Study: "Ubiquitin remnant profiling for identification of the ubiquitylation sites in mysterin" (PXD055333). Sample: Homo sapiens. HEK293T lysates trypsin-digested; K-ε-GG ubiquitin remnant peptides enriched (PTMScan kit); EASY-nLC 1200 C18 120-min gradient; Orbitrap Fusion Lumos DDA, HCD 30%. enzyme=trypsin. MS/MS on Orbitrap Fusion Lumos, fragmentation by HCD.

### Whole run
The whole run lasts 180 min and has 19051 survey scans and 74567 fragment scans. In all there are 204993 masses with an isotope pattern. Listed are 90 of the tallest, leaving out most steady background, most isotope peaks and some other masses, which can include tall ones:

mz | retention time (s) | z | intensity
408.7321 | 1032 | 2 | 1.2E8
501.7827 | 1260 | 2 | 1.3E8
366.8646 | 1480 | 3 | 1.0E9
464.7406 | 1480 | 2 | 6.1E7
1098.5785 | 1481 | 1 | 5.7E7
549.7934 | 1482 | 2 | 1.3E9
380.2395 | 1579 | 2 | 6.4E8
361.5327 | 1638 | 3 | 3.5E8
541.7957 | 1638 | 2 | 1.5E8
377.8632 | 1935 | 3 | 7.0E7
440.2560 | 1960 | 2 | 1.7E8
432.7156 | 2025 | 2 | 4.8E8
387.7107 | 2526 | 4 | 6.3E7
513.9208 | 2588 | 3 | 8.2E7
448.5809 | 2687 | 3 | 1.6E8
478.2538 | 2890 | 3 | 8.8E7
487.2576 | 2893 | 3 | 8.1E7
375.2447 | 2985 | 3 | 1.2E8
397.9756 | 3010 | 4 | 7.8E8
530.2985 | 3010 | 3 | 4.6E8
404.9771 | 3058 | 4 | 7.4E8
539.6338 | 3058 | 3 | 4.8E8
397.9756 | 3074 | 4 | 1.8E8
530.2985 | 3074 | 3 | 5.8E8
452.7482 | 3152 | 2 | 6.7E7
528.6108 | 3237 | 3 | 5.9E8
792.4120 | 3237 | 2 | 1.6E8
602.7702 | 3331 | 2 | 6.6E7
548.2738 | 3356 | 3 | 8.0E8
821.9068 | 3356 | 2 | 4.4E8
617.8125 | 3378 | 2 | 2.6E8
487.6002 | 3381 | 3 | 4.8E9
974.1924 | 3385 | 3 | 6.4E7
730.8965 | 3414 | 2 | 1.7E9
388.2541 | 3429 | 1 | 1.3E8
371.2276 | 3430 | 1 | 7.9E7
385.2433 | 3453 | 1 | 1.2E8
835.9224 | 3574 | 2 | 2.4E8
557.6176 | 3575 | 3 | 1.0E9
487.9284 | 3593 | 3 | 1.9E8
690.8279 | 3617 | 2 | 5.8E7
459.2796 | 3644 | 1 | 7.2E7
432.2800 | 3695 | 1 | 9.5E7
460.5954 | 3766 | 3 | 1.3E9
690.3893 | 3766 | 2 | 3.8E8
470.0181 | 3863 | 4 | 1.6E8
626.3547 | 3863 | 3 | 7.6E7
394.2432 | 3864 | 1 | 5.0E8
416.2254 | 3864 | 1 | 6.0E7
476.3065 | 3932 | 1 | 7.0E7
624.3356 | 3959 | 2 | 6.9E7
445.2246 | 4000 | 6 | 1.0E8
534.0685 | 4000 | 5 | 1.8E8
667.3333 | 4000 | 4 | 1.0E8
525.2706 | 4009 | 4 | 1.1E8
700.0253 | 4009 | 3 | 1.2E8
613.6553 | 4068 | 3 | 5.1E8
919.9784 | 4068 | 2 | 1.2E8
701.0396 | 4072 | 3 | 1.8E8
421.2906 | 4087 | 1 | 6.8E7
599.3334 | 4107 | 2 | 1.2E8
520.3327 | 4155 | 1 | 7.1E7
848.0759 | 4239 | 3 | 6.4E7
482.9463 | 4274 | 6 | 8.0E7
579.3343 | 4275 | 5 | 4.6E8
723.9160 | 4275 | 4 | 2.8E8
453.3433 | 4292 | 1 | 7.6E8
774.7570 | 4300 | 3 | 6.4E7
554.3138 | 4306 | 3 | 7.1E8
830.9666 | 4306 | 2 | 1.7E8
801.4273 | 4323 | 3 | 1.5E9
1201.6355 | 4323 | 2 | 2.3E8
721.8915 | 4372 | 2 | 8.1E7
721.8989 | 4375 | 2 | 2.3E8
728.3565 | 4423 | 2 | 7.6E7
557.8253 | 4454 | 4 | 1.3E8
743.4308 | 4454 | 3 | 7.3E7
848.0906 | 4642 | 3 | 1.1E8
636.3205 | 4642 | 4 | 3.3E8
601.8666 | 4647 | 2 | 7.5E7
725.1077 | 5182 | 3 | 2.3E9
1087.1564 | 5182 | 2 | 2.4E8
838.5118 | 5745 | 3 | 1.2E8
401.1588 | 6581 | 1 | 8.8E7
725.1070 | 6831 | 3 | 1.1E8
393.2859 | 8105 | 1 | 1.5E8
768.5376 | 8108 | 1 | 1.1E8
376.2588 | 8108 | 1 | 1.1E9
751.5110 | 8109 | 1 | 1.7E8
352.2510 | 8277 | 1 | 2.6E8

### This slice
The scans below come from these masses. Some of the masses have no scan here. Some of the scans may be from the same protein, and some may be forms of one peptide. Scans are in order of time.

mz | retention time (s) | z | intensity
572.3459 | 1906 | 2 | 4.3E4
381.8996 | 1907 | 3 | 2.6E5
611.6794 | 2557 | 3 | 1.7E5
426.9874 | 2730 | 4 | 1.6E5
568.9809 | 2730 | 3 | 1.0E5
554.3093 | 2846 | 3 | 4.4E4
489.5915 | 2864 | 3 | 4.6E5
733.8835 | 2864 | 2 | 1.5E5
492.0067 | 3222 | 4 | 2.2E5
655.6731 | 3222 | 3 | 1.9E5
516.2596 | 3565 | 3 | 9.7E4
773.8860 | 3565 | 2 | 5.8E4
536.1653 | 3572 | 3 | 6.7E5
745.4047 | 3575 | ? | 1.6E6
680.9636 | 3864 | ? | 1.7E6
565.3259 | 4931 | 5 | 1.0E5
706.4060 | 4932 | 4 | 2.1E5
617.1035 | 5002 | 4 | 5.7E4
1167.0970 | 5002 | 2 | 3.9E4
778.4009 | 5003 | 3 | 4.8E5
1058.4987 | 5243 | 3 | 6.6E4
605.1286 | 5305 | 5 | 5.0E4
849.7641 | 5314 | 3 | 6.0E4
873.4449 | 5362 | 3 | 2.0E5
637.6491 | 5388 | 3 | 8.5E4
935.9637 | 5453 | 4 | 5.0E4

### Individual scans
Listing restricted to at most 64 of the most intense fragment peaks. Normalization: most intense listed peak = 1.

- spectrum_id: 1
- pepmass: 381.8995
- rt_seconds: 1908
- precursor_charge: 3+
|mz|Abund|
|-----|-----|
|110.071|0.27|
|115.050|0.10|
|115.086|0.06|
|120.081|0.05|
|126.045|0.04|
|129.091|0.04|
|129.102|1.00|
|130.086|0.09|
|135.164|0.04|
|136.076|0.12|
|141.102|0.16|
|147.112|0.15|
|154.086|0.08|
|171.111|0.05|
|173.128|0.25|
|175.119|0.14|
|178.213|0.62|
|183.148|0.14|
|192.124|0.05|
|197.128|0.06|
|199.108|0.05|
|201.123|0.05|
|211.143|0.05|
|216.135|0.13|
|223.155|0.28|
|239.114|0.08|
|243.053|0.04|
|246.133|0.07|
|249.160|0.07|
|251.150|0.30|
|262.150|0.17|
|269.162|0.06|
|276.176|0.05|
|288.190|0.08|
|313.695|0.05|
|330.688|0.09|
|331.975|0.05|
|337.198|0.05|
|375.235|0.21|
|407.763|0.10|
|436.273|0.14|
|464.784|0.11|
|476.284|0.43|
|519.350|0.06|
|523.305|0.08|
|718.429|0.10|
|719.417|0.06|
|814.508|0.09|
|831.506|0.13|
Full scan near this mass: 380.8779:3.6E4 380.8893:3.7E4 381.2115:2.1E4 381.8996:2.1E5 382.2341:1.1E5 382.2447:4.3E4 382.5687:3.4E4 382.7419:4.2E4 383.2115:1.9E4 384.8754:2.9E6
Candidates, best first:
#1 SKPLK[GG]TLSR: 0.99
Matched peaks: y1 (175.119), y2 (262.150), y3 (375.235), y4 (476.284), y5 (718.429), y6 (831.506), y7++ (464.784), b2 (216.135), b2-NH3 (199.108)

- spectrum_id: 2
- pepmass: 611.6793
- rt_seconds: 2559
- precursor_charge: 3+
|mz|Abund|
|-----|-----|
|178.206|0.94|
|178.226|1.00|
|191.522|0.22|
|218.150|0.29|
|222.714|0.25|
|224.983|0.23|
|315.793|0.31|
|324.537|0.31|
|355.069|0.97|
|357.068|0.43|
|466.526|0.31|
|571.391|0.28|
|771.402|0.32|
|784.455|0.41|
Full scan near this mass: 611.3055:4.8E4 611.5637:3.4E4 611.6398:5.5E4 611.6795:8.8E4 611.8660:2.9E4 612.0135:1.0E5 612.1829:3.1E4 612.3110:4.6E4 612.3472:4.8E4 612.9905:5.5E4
Candidates, best first:
#1 K[GG]IVKEAHEPLAVADAK: 0.45
#2 KIVK[GG]EAHEPLAVADAK: 0.15
#3 something else: 0.40
Matched peaks (top candidate): y2 (218.150), y8 (784.455)

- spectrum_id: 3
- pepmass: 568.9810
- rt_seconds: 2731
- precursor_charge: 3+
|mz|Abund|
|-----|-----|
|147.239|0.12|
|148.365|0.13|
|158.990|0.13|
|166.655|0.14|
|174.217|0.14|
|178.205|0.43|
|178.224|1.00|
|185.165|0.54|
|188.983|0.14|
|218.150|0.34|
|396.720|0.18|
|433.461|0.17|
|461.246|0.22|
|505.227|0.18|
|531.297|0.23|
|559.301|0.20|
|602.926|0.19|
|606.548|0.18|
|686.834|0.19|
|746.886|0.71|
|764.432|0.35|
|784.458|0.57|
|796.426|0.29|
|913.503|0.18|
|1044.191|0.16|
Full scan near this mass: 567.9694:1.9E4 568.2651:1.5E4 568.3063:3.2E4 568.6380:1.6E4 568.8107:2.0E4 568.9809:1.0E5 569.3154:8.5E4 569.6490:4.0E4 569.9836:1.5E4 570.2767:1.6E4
Candidates, best first:
#1 IVK[GG]EAHEPLAVADAK: 0.90
Matched peaks: y2 (218.150), y8 (784.458), y9 (913.503), y13++ (746.886), y14++ (796.426), b6++ (396.720), b7++ (461.246), a2 (185.165)

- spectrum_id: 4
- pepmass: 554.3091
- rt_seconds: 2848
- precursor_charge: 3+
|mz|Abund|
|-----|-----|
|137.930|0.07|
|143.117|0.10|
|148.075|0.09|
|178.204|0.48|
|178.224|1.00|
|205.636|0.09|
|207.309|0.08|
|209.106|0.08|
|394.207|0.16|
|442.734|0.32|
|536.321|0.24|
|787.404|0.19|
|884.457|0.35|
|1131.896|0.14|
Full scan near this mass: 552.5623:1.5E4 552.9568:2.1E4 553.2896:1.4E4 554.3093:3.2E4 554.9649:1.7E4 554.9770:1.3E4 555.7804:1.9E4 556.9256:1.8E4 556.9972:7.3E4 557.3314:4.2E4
Candidates, best first:
#1 AHTLILQPPSEK[GG]GR: 0.90
Matched peaks: y6 (787.404), y6++ (394.207), y7 (884.457), y7++ (442.734), b2 (209.106), b5 (536.321)

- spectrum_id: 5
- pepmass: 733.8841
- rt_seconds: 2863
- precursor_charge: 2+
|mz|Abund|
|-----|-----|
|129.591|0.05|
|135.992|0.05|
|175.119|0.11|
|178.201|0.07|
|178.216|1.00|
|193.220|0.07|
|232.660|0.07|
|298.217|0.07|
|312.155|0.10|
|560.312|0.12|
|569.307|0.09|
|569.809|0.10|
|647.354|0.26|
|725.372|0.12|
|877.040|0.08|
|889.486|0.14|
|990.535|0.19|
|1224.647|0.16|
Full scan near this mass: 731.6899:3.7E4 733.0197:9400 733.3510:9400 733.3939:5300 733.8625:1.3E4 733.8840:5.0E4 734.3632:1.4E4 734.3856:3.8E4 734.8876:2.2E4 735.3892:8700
Candidates, best first:
#1 ELSFTK[GG]SSQAVR: 0.99
Matched peaks: y1 (175.119), y5 (560.312), y6 (647.354), y7 (889.486), y8 (990.535), y9++ (569.307), y10 (1224.647), b3-H2O (312.155), p-NH3++ (725.372), y9++ isotope (569.809)

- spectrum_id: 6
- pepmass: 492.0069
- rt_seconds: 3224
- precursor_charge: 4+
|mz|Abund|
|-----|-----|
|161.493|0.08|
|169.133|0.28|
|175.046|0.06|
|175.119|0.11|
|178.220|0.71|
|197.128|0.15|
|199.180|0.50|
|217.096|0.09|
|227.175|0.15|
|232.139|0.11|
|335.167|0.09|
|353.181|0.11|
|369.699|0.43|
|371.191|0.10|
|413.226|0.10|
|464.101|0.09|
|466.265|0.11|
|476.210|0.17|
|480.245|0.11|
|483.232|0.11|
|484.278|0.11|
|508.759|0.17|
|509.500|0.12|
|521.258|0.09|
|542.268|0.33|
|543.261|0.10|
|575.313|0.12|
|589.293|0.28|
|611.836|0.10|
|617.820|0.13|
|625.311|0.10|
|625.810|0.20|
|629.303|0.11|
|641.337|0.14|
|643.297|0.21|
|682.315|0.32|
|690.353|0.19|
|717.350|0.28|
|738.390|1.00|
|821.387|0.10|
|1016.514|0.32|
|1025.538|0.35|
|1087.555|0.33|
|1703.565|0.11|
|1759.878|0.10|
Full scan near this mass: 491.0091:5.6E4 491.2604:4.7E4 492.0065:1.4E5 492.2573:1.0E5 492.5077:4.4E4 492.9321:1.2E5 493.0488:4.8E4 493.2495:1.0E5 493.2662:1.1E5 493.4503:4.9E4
Candidates, best first:
#1 DGK[GG]EVTPVSSIPVETHR: 0.90
Matched peaks: y1 (175.119), y3 (413.226), y4 (542.268), y5 (641.337), y6 (738.390), y6++ (369.699), y9 (1025.538), PVSS internal (371.191), PVSSI internal (484.278)

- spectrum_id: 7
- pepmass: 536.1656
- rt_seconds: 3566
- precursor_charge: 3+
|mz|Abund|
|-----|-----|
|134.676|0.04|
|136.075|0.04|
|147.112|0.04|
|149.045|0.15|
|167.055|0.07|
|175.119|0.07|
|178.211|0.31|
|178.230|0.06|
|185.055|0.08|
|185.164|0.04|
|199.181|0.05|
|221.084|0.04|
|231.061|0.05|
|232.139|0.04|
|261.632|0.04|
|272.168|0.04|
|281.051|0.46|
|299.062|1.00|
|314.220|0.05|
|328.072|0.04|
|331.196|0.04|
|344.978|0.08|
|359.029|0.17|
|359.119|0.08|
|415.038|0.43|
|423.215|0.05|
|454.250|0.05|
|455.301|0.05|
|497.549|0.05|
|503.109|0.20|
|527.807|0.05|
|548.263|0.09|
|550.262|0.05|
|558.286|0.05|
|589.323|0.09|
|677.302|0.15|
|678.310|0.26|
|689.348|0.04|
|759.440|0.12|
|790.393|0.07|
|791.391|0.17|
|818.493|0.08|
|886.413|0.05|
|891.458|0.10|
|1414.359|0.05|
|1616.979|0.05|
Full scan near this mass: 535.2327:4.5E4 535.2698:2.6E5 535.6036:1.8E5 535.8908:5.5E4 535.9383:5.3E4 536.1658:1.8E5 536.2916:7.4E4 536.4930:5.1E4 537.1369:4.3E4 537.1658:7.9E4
Candidates, best first: no confident match

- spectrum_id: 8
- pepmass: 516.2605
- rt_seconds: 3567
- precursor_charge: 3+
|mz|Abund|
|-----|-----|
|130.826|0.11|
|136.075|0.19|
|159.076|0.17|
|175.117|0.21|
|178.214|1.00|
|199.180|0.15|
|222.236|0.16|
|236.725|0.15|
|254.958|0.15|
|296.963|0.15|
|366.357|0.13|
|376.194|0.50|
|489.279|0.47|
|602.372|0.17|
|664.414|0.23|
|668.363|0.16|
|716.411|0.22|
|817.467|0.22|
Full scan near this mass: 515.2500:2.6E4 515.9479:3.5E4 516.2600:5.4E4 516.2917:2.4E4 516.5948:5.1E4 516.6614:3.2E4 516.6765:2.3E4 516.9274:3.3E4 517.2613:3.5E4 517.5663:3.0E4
Candidates, best first:
#1 DAK[GG]EC[Carbamidomethyl]LNLLSNR: 0.90
Matched peaks: y1 (175.117), y3 (376.194), y4 (489.279), y5 (602.372), y6 (716.411), a2 (159.076)

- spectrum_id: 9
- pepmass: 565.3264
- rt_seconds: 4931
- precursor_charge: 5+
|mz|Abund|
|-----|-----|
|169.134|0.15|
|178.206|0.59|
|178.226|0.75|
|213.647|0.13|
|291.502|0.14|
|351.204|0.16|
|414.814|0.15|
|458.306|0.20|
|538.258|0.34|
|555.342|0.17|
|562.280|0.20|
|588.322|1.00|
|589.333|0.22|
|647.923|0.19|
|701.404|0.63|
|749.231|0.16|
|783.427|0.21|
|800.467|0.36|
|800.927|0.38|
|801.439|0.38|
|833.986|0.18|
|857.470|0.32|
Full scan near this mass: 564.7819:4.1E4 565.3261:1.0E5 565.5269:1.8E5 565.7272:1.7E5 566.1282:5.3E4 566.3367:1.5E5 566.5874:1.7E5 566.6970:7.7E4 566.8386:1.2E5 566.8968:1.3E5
Candidates, best first:
#1 NELHNLLDKPQLQGIPVLVLGNK[GG]R: 0.60
#2 something else: 0.40
Matched peaks: y4 (588.322), y5 (701.404), y5++ (351.204), y6 (800.467), y9++ (555.342), b14++ (800.927), b15++ (857.470)

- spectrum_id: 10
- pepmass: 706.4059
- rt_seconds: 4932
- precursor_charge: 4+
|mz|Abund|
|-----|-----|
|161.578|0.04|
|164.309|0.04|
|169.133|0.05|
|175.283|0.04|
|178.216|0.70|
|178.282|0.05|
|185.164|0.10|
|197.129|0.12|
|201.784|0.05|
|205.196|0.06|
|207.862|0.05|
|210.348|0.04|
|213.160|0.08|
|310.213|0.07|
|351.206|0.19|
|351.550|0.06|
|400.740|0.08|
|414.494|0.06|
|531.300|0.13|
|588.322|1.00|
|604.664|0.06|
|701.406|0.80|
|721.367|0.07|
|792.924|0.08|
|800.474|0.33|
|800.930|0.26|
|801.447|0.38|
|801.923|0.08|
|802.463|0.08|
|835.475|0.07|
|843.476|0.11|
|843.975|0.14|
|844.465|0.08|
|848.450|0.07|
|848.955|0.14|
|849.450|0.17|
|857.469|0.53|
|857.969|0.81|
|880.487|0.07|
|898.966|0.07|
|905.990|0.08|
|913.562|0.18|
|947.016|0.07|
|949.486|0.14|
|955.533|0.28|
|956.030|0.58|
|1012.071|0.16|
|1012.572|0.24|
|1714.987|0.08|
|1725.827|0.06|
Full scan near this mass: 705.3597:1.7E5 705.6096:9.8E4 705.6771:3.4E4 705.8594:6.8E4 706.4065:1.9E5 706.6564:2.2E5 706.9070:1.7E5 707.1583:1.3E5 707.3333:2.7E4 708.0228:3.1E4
Candidates, best first:
#1 NELHNLLDKPQLQGIPVLVLGNK[GG]R: 0.90
Matched peaks: y3 (531.300), y4 (588.322), y5 (701.406), y5++ (351.206), y6 (800.474), y6++ (400.740), y7 (913.562), b6 (721.367), b8 (949.486), b14++ (800.930), b15++ (857.469), b16++ (905.990), b17++ (955.533), b18++ (1012.071), b15-NH3++ (848.955), b17-NH3++ (947.016), PV-CO internal (169.133), VL-CO internal (185.164), PV internal (197.129), VL internal (213.160), IPV internal (310.213), b15-NH3++ isotope (849.450), b15++ isotope (857.969), b17++ isotope (956.030), b18++ isotope (1012.572)

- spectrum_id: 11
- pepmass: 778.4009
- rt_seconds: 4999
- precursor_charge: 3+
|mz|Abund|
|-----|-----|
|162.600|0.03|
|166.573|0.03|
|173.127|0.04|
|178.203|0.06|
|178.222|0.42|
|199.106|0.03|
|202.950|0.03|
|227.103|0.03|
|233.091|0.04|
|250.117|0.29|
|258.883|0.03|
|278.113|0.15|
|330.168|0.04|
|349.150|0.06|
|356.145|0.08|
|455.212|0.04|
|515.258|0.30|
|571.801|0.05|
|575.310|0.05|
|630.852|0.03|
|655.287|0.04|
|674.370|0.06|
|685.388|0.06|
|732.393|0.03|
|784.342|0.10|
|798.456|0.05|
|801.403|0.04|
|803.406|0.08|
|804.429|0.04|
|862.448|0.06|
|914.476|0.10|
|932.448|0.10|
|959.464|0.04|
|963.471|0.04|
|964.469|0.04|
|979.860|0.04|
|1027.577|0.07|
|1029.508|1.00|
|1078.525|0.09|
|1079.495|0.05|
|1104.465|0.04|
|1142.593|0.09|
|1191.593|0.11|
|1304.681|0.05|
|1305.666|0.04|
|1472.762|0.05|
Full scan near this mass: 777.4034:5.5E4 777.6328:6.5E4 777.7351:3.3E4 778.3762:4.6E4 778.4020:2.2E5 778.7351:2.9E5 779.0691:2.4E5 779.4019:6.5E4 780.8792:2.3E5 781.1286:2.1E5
Candidates, best first:
#1 NYASAK[GG]LSELLPEEVEAEVK: 0.99
Matched peaks: y6 (674.370), y7 (803.406), y8 (932.448), y9 (1029.508), y9++ (515.258), y10 (1142.593), y10++ (571.801), b2 (278.113), b3 (349.150), b7 (862.448), b10 (1191.593), b11 (1304.681), a2 (250.117), PE-CO internal (199.106), PE internal (227.103), LSE internal (330.168), PEE internal (356.145), PEEV internal (455.212)

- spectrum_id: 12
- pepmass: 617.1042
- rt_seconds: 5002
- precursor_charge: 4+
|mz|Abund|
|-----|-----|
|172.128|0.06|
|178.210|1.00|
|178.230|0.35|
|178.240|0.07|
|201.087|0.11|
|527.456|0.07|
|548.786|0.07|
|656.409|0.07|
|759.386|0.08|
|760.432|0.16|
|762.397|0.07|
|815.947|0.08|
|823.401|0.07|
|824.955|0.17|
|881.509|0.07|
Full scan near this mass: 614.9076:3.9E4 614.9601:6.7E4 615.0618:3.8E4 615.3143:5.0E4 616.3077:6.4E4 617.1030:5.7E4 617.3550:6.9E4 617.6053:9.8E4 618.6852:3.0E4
Candidates, best first:
#1 LKPAFFLESVDAHLQIGPLK[GG]K: 0.55
#2 LKPAFFLESVDAHLQIGPLKK[GG]: 0.05
#3 something else: 0.40
Matched peaks (top candidate): y5 (656.409), y13++ (760.432), y14++ (824.955), y15++ (881.509), y14-H2O++ (815.947)

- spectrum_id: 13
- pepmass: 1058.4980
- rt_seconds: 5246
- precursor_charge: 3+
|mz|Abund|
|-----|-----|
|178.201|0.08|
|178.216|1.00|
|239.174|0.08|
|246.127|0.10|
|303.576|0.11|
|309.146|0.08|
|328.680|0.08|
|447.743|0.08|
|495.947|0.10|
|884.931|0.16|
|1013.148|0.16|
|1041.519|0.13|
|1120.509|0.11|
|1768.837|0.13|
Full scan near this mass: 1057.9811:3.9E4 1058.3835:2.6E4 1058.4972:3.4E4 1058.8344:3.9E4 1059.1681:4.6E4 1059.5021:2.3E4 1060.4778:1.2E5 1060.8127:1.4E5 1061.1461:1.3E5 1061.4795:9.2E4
Candidates, best first:
#1 C[Carbamidomethyl]IVDEAMLTGESVPQMK[GG]EPIEDLSPDR: 0.60
#2 something else: 0.40
Matched peaks: y9 (1041.519), y14 (1768.837), y14++ (884.931), a2 (246.127)

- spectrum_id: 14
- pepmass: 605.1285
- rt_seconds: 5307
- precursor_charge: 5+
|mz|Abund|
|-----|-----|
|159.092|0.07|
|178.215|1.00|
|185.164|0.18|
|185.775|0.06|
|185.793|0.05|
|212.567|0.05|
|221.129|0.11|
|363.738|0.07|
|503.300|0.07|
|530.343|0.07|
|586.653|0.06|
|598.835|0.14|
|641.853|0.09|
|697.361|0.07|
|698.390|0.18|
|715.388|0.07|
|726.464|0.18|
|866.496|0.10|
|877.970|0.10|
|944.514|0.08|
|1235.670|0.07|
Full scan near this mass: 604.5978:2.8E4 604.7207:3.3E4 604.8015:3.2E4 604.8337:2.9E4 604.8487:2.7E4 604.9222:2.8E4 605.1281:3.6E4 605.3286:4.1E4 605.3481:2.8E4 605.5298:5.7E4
Candidates, best first: no confident match

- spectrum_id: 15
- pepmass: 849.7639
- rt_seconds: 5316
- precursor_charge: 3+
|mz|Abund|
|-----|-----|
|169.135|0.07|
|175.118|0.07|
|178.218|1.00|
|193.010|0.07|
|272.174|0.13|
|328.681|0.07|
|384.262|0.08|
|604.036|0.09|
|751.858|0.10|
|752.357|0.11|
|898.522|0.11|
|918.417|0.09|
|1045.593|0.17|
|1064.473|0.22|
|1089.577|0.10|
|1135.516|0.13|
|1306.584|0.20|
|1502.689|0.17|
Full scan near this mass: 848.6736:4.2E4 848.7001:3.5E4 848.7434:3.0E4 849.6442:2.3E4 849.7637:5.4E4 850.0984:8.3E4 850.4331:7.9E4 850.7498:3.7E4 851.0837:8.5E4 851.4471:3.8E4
Candidates, best first:
#1 K[GG]QFLPVAFPVGNAFSYYQSNR: 0.90
Matched peaks: y1 (175.118), y8 (1064.473), y9 (1135.516), y11 (1306.584), y13 (1502.689), y13++ (751.858), b7 (898.522), b8 (1045.593), y13++ isotope (752.357)

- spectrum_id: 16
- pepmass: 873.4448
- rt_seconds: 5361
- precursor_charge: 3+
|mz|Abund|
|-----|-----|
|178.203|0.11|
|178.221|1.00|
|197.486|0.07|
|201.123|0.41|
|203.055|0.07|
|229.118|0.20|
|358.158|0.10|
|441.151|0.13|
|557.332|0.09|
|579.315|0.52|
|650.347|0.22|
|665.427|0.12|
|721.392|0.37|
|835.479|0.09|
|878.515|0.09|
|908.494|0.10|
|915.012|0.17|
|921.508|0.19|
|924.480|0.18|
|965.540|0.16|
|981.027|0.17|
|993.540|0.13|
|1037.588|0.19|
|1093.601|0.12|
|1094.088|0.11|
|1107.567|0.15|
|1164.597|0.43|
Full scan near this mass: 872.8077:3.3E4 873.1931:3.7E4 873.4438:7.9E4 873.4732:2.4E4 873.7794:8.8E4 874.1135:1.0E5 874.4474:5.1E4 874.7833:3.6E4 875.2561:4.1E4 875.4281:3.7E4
Candidates, best first:
#1 DLEDESTPIVK[GG]LGDASIAAPFTSK: 0.90
Matched peaks: y5 (579.315), y6 (650.347), y7 (721.392), y9 (921.508), y11 (1107.567), y12 (1164.597), y17++ (915.012), y18++ (965.540), b2 (229.118), b3 (358.158), a2 (201.123)

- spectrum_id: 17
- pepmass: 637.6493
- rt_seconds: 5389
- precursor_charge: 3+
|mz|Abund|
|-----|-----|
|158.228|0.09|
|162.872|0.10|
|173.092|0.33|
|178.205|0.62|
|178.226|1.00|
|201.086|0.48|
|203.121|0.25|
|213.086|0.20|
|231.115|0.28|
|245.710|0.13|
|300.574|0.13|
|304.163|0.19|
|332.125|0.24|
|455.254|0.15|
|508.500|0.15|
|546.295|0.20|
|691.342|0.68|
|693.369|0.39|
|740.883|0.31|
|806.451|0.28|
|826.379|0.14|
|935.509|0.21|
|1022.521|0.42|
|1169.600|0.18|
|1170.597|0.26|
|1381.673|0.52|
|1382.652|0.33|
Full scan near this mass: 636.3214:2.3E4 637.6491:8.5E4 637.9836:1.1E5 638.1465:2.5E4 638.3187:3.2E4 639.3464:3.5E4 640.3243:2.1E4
Candidates, best first:
#1 AEMVVPDFSELFK[GG]ER: 0.99
Matched peaks: y2 (304.163), y3 (546.295), y4 (693.369), y5 (806.451), y6 (935.509), y7 (1022.521), y8 (1169.600), y10 (1381.673), y10++ (691.342), y11++ (740.883), b2 (201.086), b3 (332.125), a2 (173.092), MV-CO internal (203.121), PD internal (213.086), MV internal (231.115), y8 isotope (1170.597)

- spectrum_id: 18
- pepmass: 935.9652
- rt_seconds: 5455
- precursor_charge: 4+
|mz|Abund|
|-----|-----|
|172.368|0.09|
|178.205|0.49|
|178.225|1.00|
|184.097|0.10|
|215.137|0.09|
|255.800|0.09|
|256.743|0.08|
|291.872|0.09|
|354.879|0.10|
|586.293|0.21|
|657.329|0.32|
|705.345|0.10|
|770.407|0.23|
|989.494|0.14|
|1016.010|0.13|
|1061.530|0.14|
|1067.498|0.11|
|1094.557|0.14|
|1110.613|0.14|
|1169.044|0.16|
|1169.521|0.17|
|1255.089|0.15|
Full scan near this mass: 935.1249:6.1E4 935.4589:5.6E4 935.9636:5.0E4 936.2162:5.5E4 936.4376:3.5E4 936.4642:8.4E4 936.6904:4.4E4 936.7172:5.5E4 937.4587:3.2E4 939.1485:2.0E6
Candidates, best first:
#1 ELGYVTLMC[Carbamidomethyl]GDGTNDVGALK[GG]HADVGVALLANAPER: 0.60
#2 something else: 0.40
Matched peaks: y5 (586.293), y6 (657.329), y7 (770.407), y11 (1110.613), b9 (1067.498), a2 (215.137)

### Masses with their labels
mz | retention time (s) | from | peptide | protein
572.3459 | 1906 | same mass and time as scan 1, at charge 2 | SKPLK[GG]TLSR | ATP13A1
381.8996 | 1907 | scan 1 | SKPLK[GG]TLSR | ATP13A1
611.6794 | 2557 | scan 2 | K[GG]IVKEAHEPLAVADAK (only a guess) | NOP58, if the peptide is right
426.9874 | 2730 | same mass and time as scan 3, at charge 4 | IVK[GG]EAHEPLAVADAK | NOP58
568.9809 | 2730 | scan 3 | IVK[GG]EAHEPLAVADAK | NOP58
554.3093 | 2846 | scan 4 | AHTLILQPPSEK[GG]GR | ATP13A1
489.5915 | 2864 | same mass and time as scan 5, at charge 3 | ELSFTK[GG]SSQAVR | TRIM47
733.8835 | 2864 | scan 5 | ELSFTK[GG]SSQAVR | TRIM47
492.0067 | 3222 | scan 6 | DGK[GG]EVTPVSSIPVETHR | ATP13A1
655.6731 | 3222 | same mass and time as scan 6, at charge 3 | DGK[GG]EVTPVSSIPVETHR | ATP13A1
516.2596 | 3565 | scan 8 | DAK[GG]EC[Carbamidomethyl]LNLLSNR | MTX3
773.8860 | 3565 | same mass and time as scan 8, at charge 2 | DAK[GG]EC[Carbamidomethyl]LNLLSNR | MTX3
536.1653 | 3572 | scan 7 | unassigned | -
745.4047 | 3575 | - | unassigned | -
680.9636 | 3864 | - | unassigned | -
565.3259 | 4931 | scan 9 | NELHNLLDKPQLQGIPVLVLGNK[GG]R (uncertain) | ARL8B (or a close relative), if the peptide is right
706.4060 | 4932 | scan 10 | NELHNLLDKPQLQGIPVLVLGNK[GG]R | ARL8B (or a close relative)
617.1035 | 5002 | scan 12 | LKPAFFLESVDAHLQIGPLK[GG]K (uncertain) | TRIM47, if the peptide is right
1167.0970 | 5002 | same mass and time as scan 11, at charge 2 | NYASAK[GG]LSELLPEEVEAEVK | NOP58
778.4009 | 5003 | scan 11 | NYASAK[GG]LSELLPEEVEAEVK | NOP58
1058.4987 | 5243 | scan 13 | C[Carbamidomethyl]IVDEAMLTGESVPQMK[GG]EPIEDLSPDR (uncertain) | ATP13A1, if the peptide is right
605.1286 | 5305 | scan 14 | unassigned | -
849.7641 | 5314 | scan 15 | K[GG]QFLPVAFPVGNAFSYYQSNR | ATP13A1
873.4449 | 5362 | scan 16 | DLEDESTPIVK[GG]LGDASIAAPFTSK | ATP13A1
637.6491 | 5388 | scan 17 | AEMVVPDFSELFK[GG]ER | ATP13A1
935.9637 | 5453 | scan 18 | ELGYVTLMC[Carbamidomethyl]GDGTNDVGALK[GG]HADVGVALLANAPER (uncertain) | ATP13A1, if the peptide is right

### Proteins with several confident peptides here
- Scans 1, 4, 6, 15, 16 and 17: 6 peptides of Endoplasmic reticulum transmembrane helix translocase (ATP13A1, Q9HD20). These scans cover residues 187-207, 227-241, 553-569, 767-780, 940-963 and 1034-1042 of its 1204 residues. Scans 13 and 18 may belong here too.
- Scans 3 and 11: 2 peptides of Nucleolar protein 58 (NOP58, Q9Y2X3). These scans cover residues 79-93 and 216-235 of its 529 residues. Scan 2 may belong here too.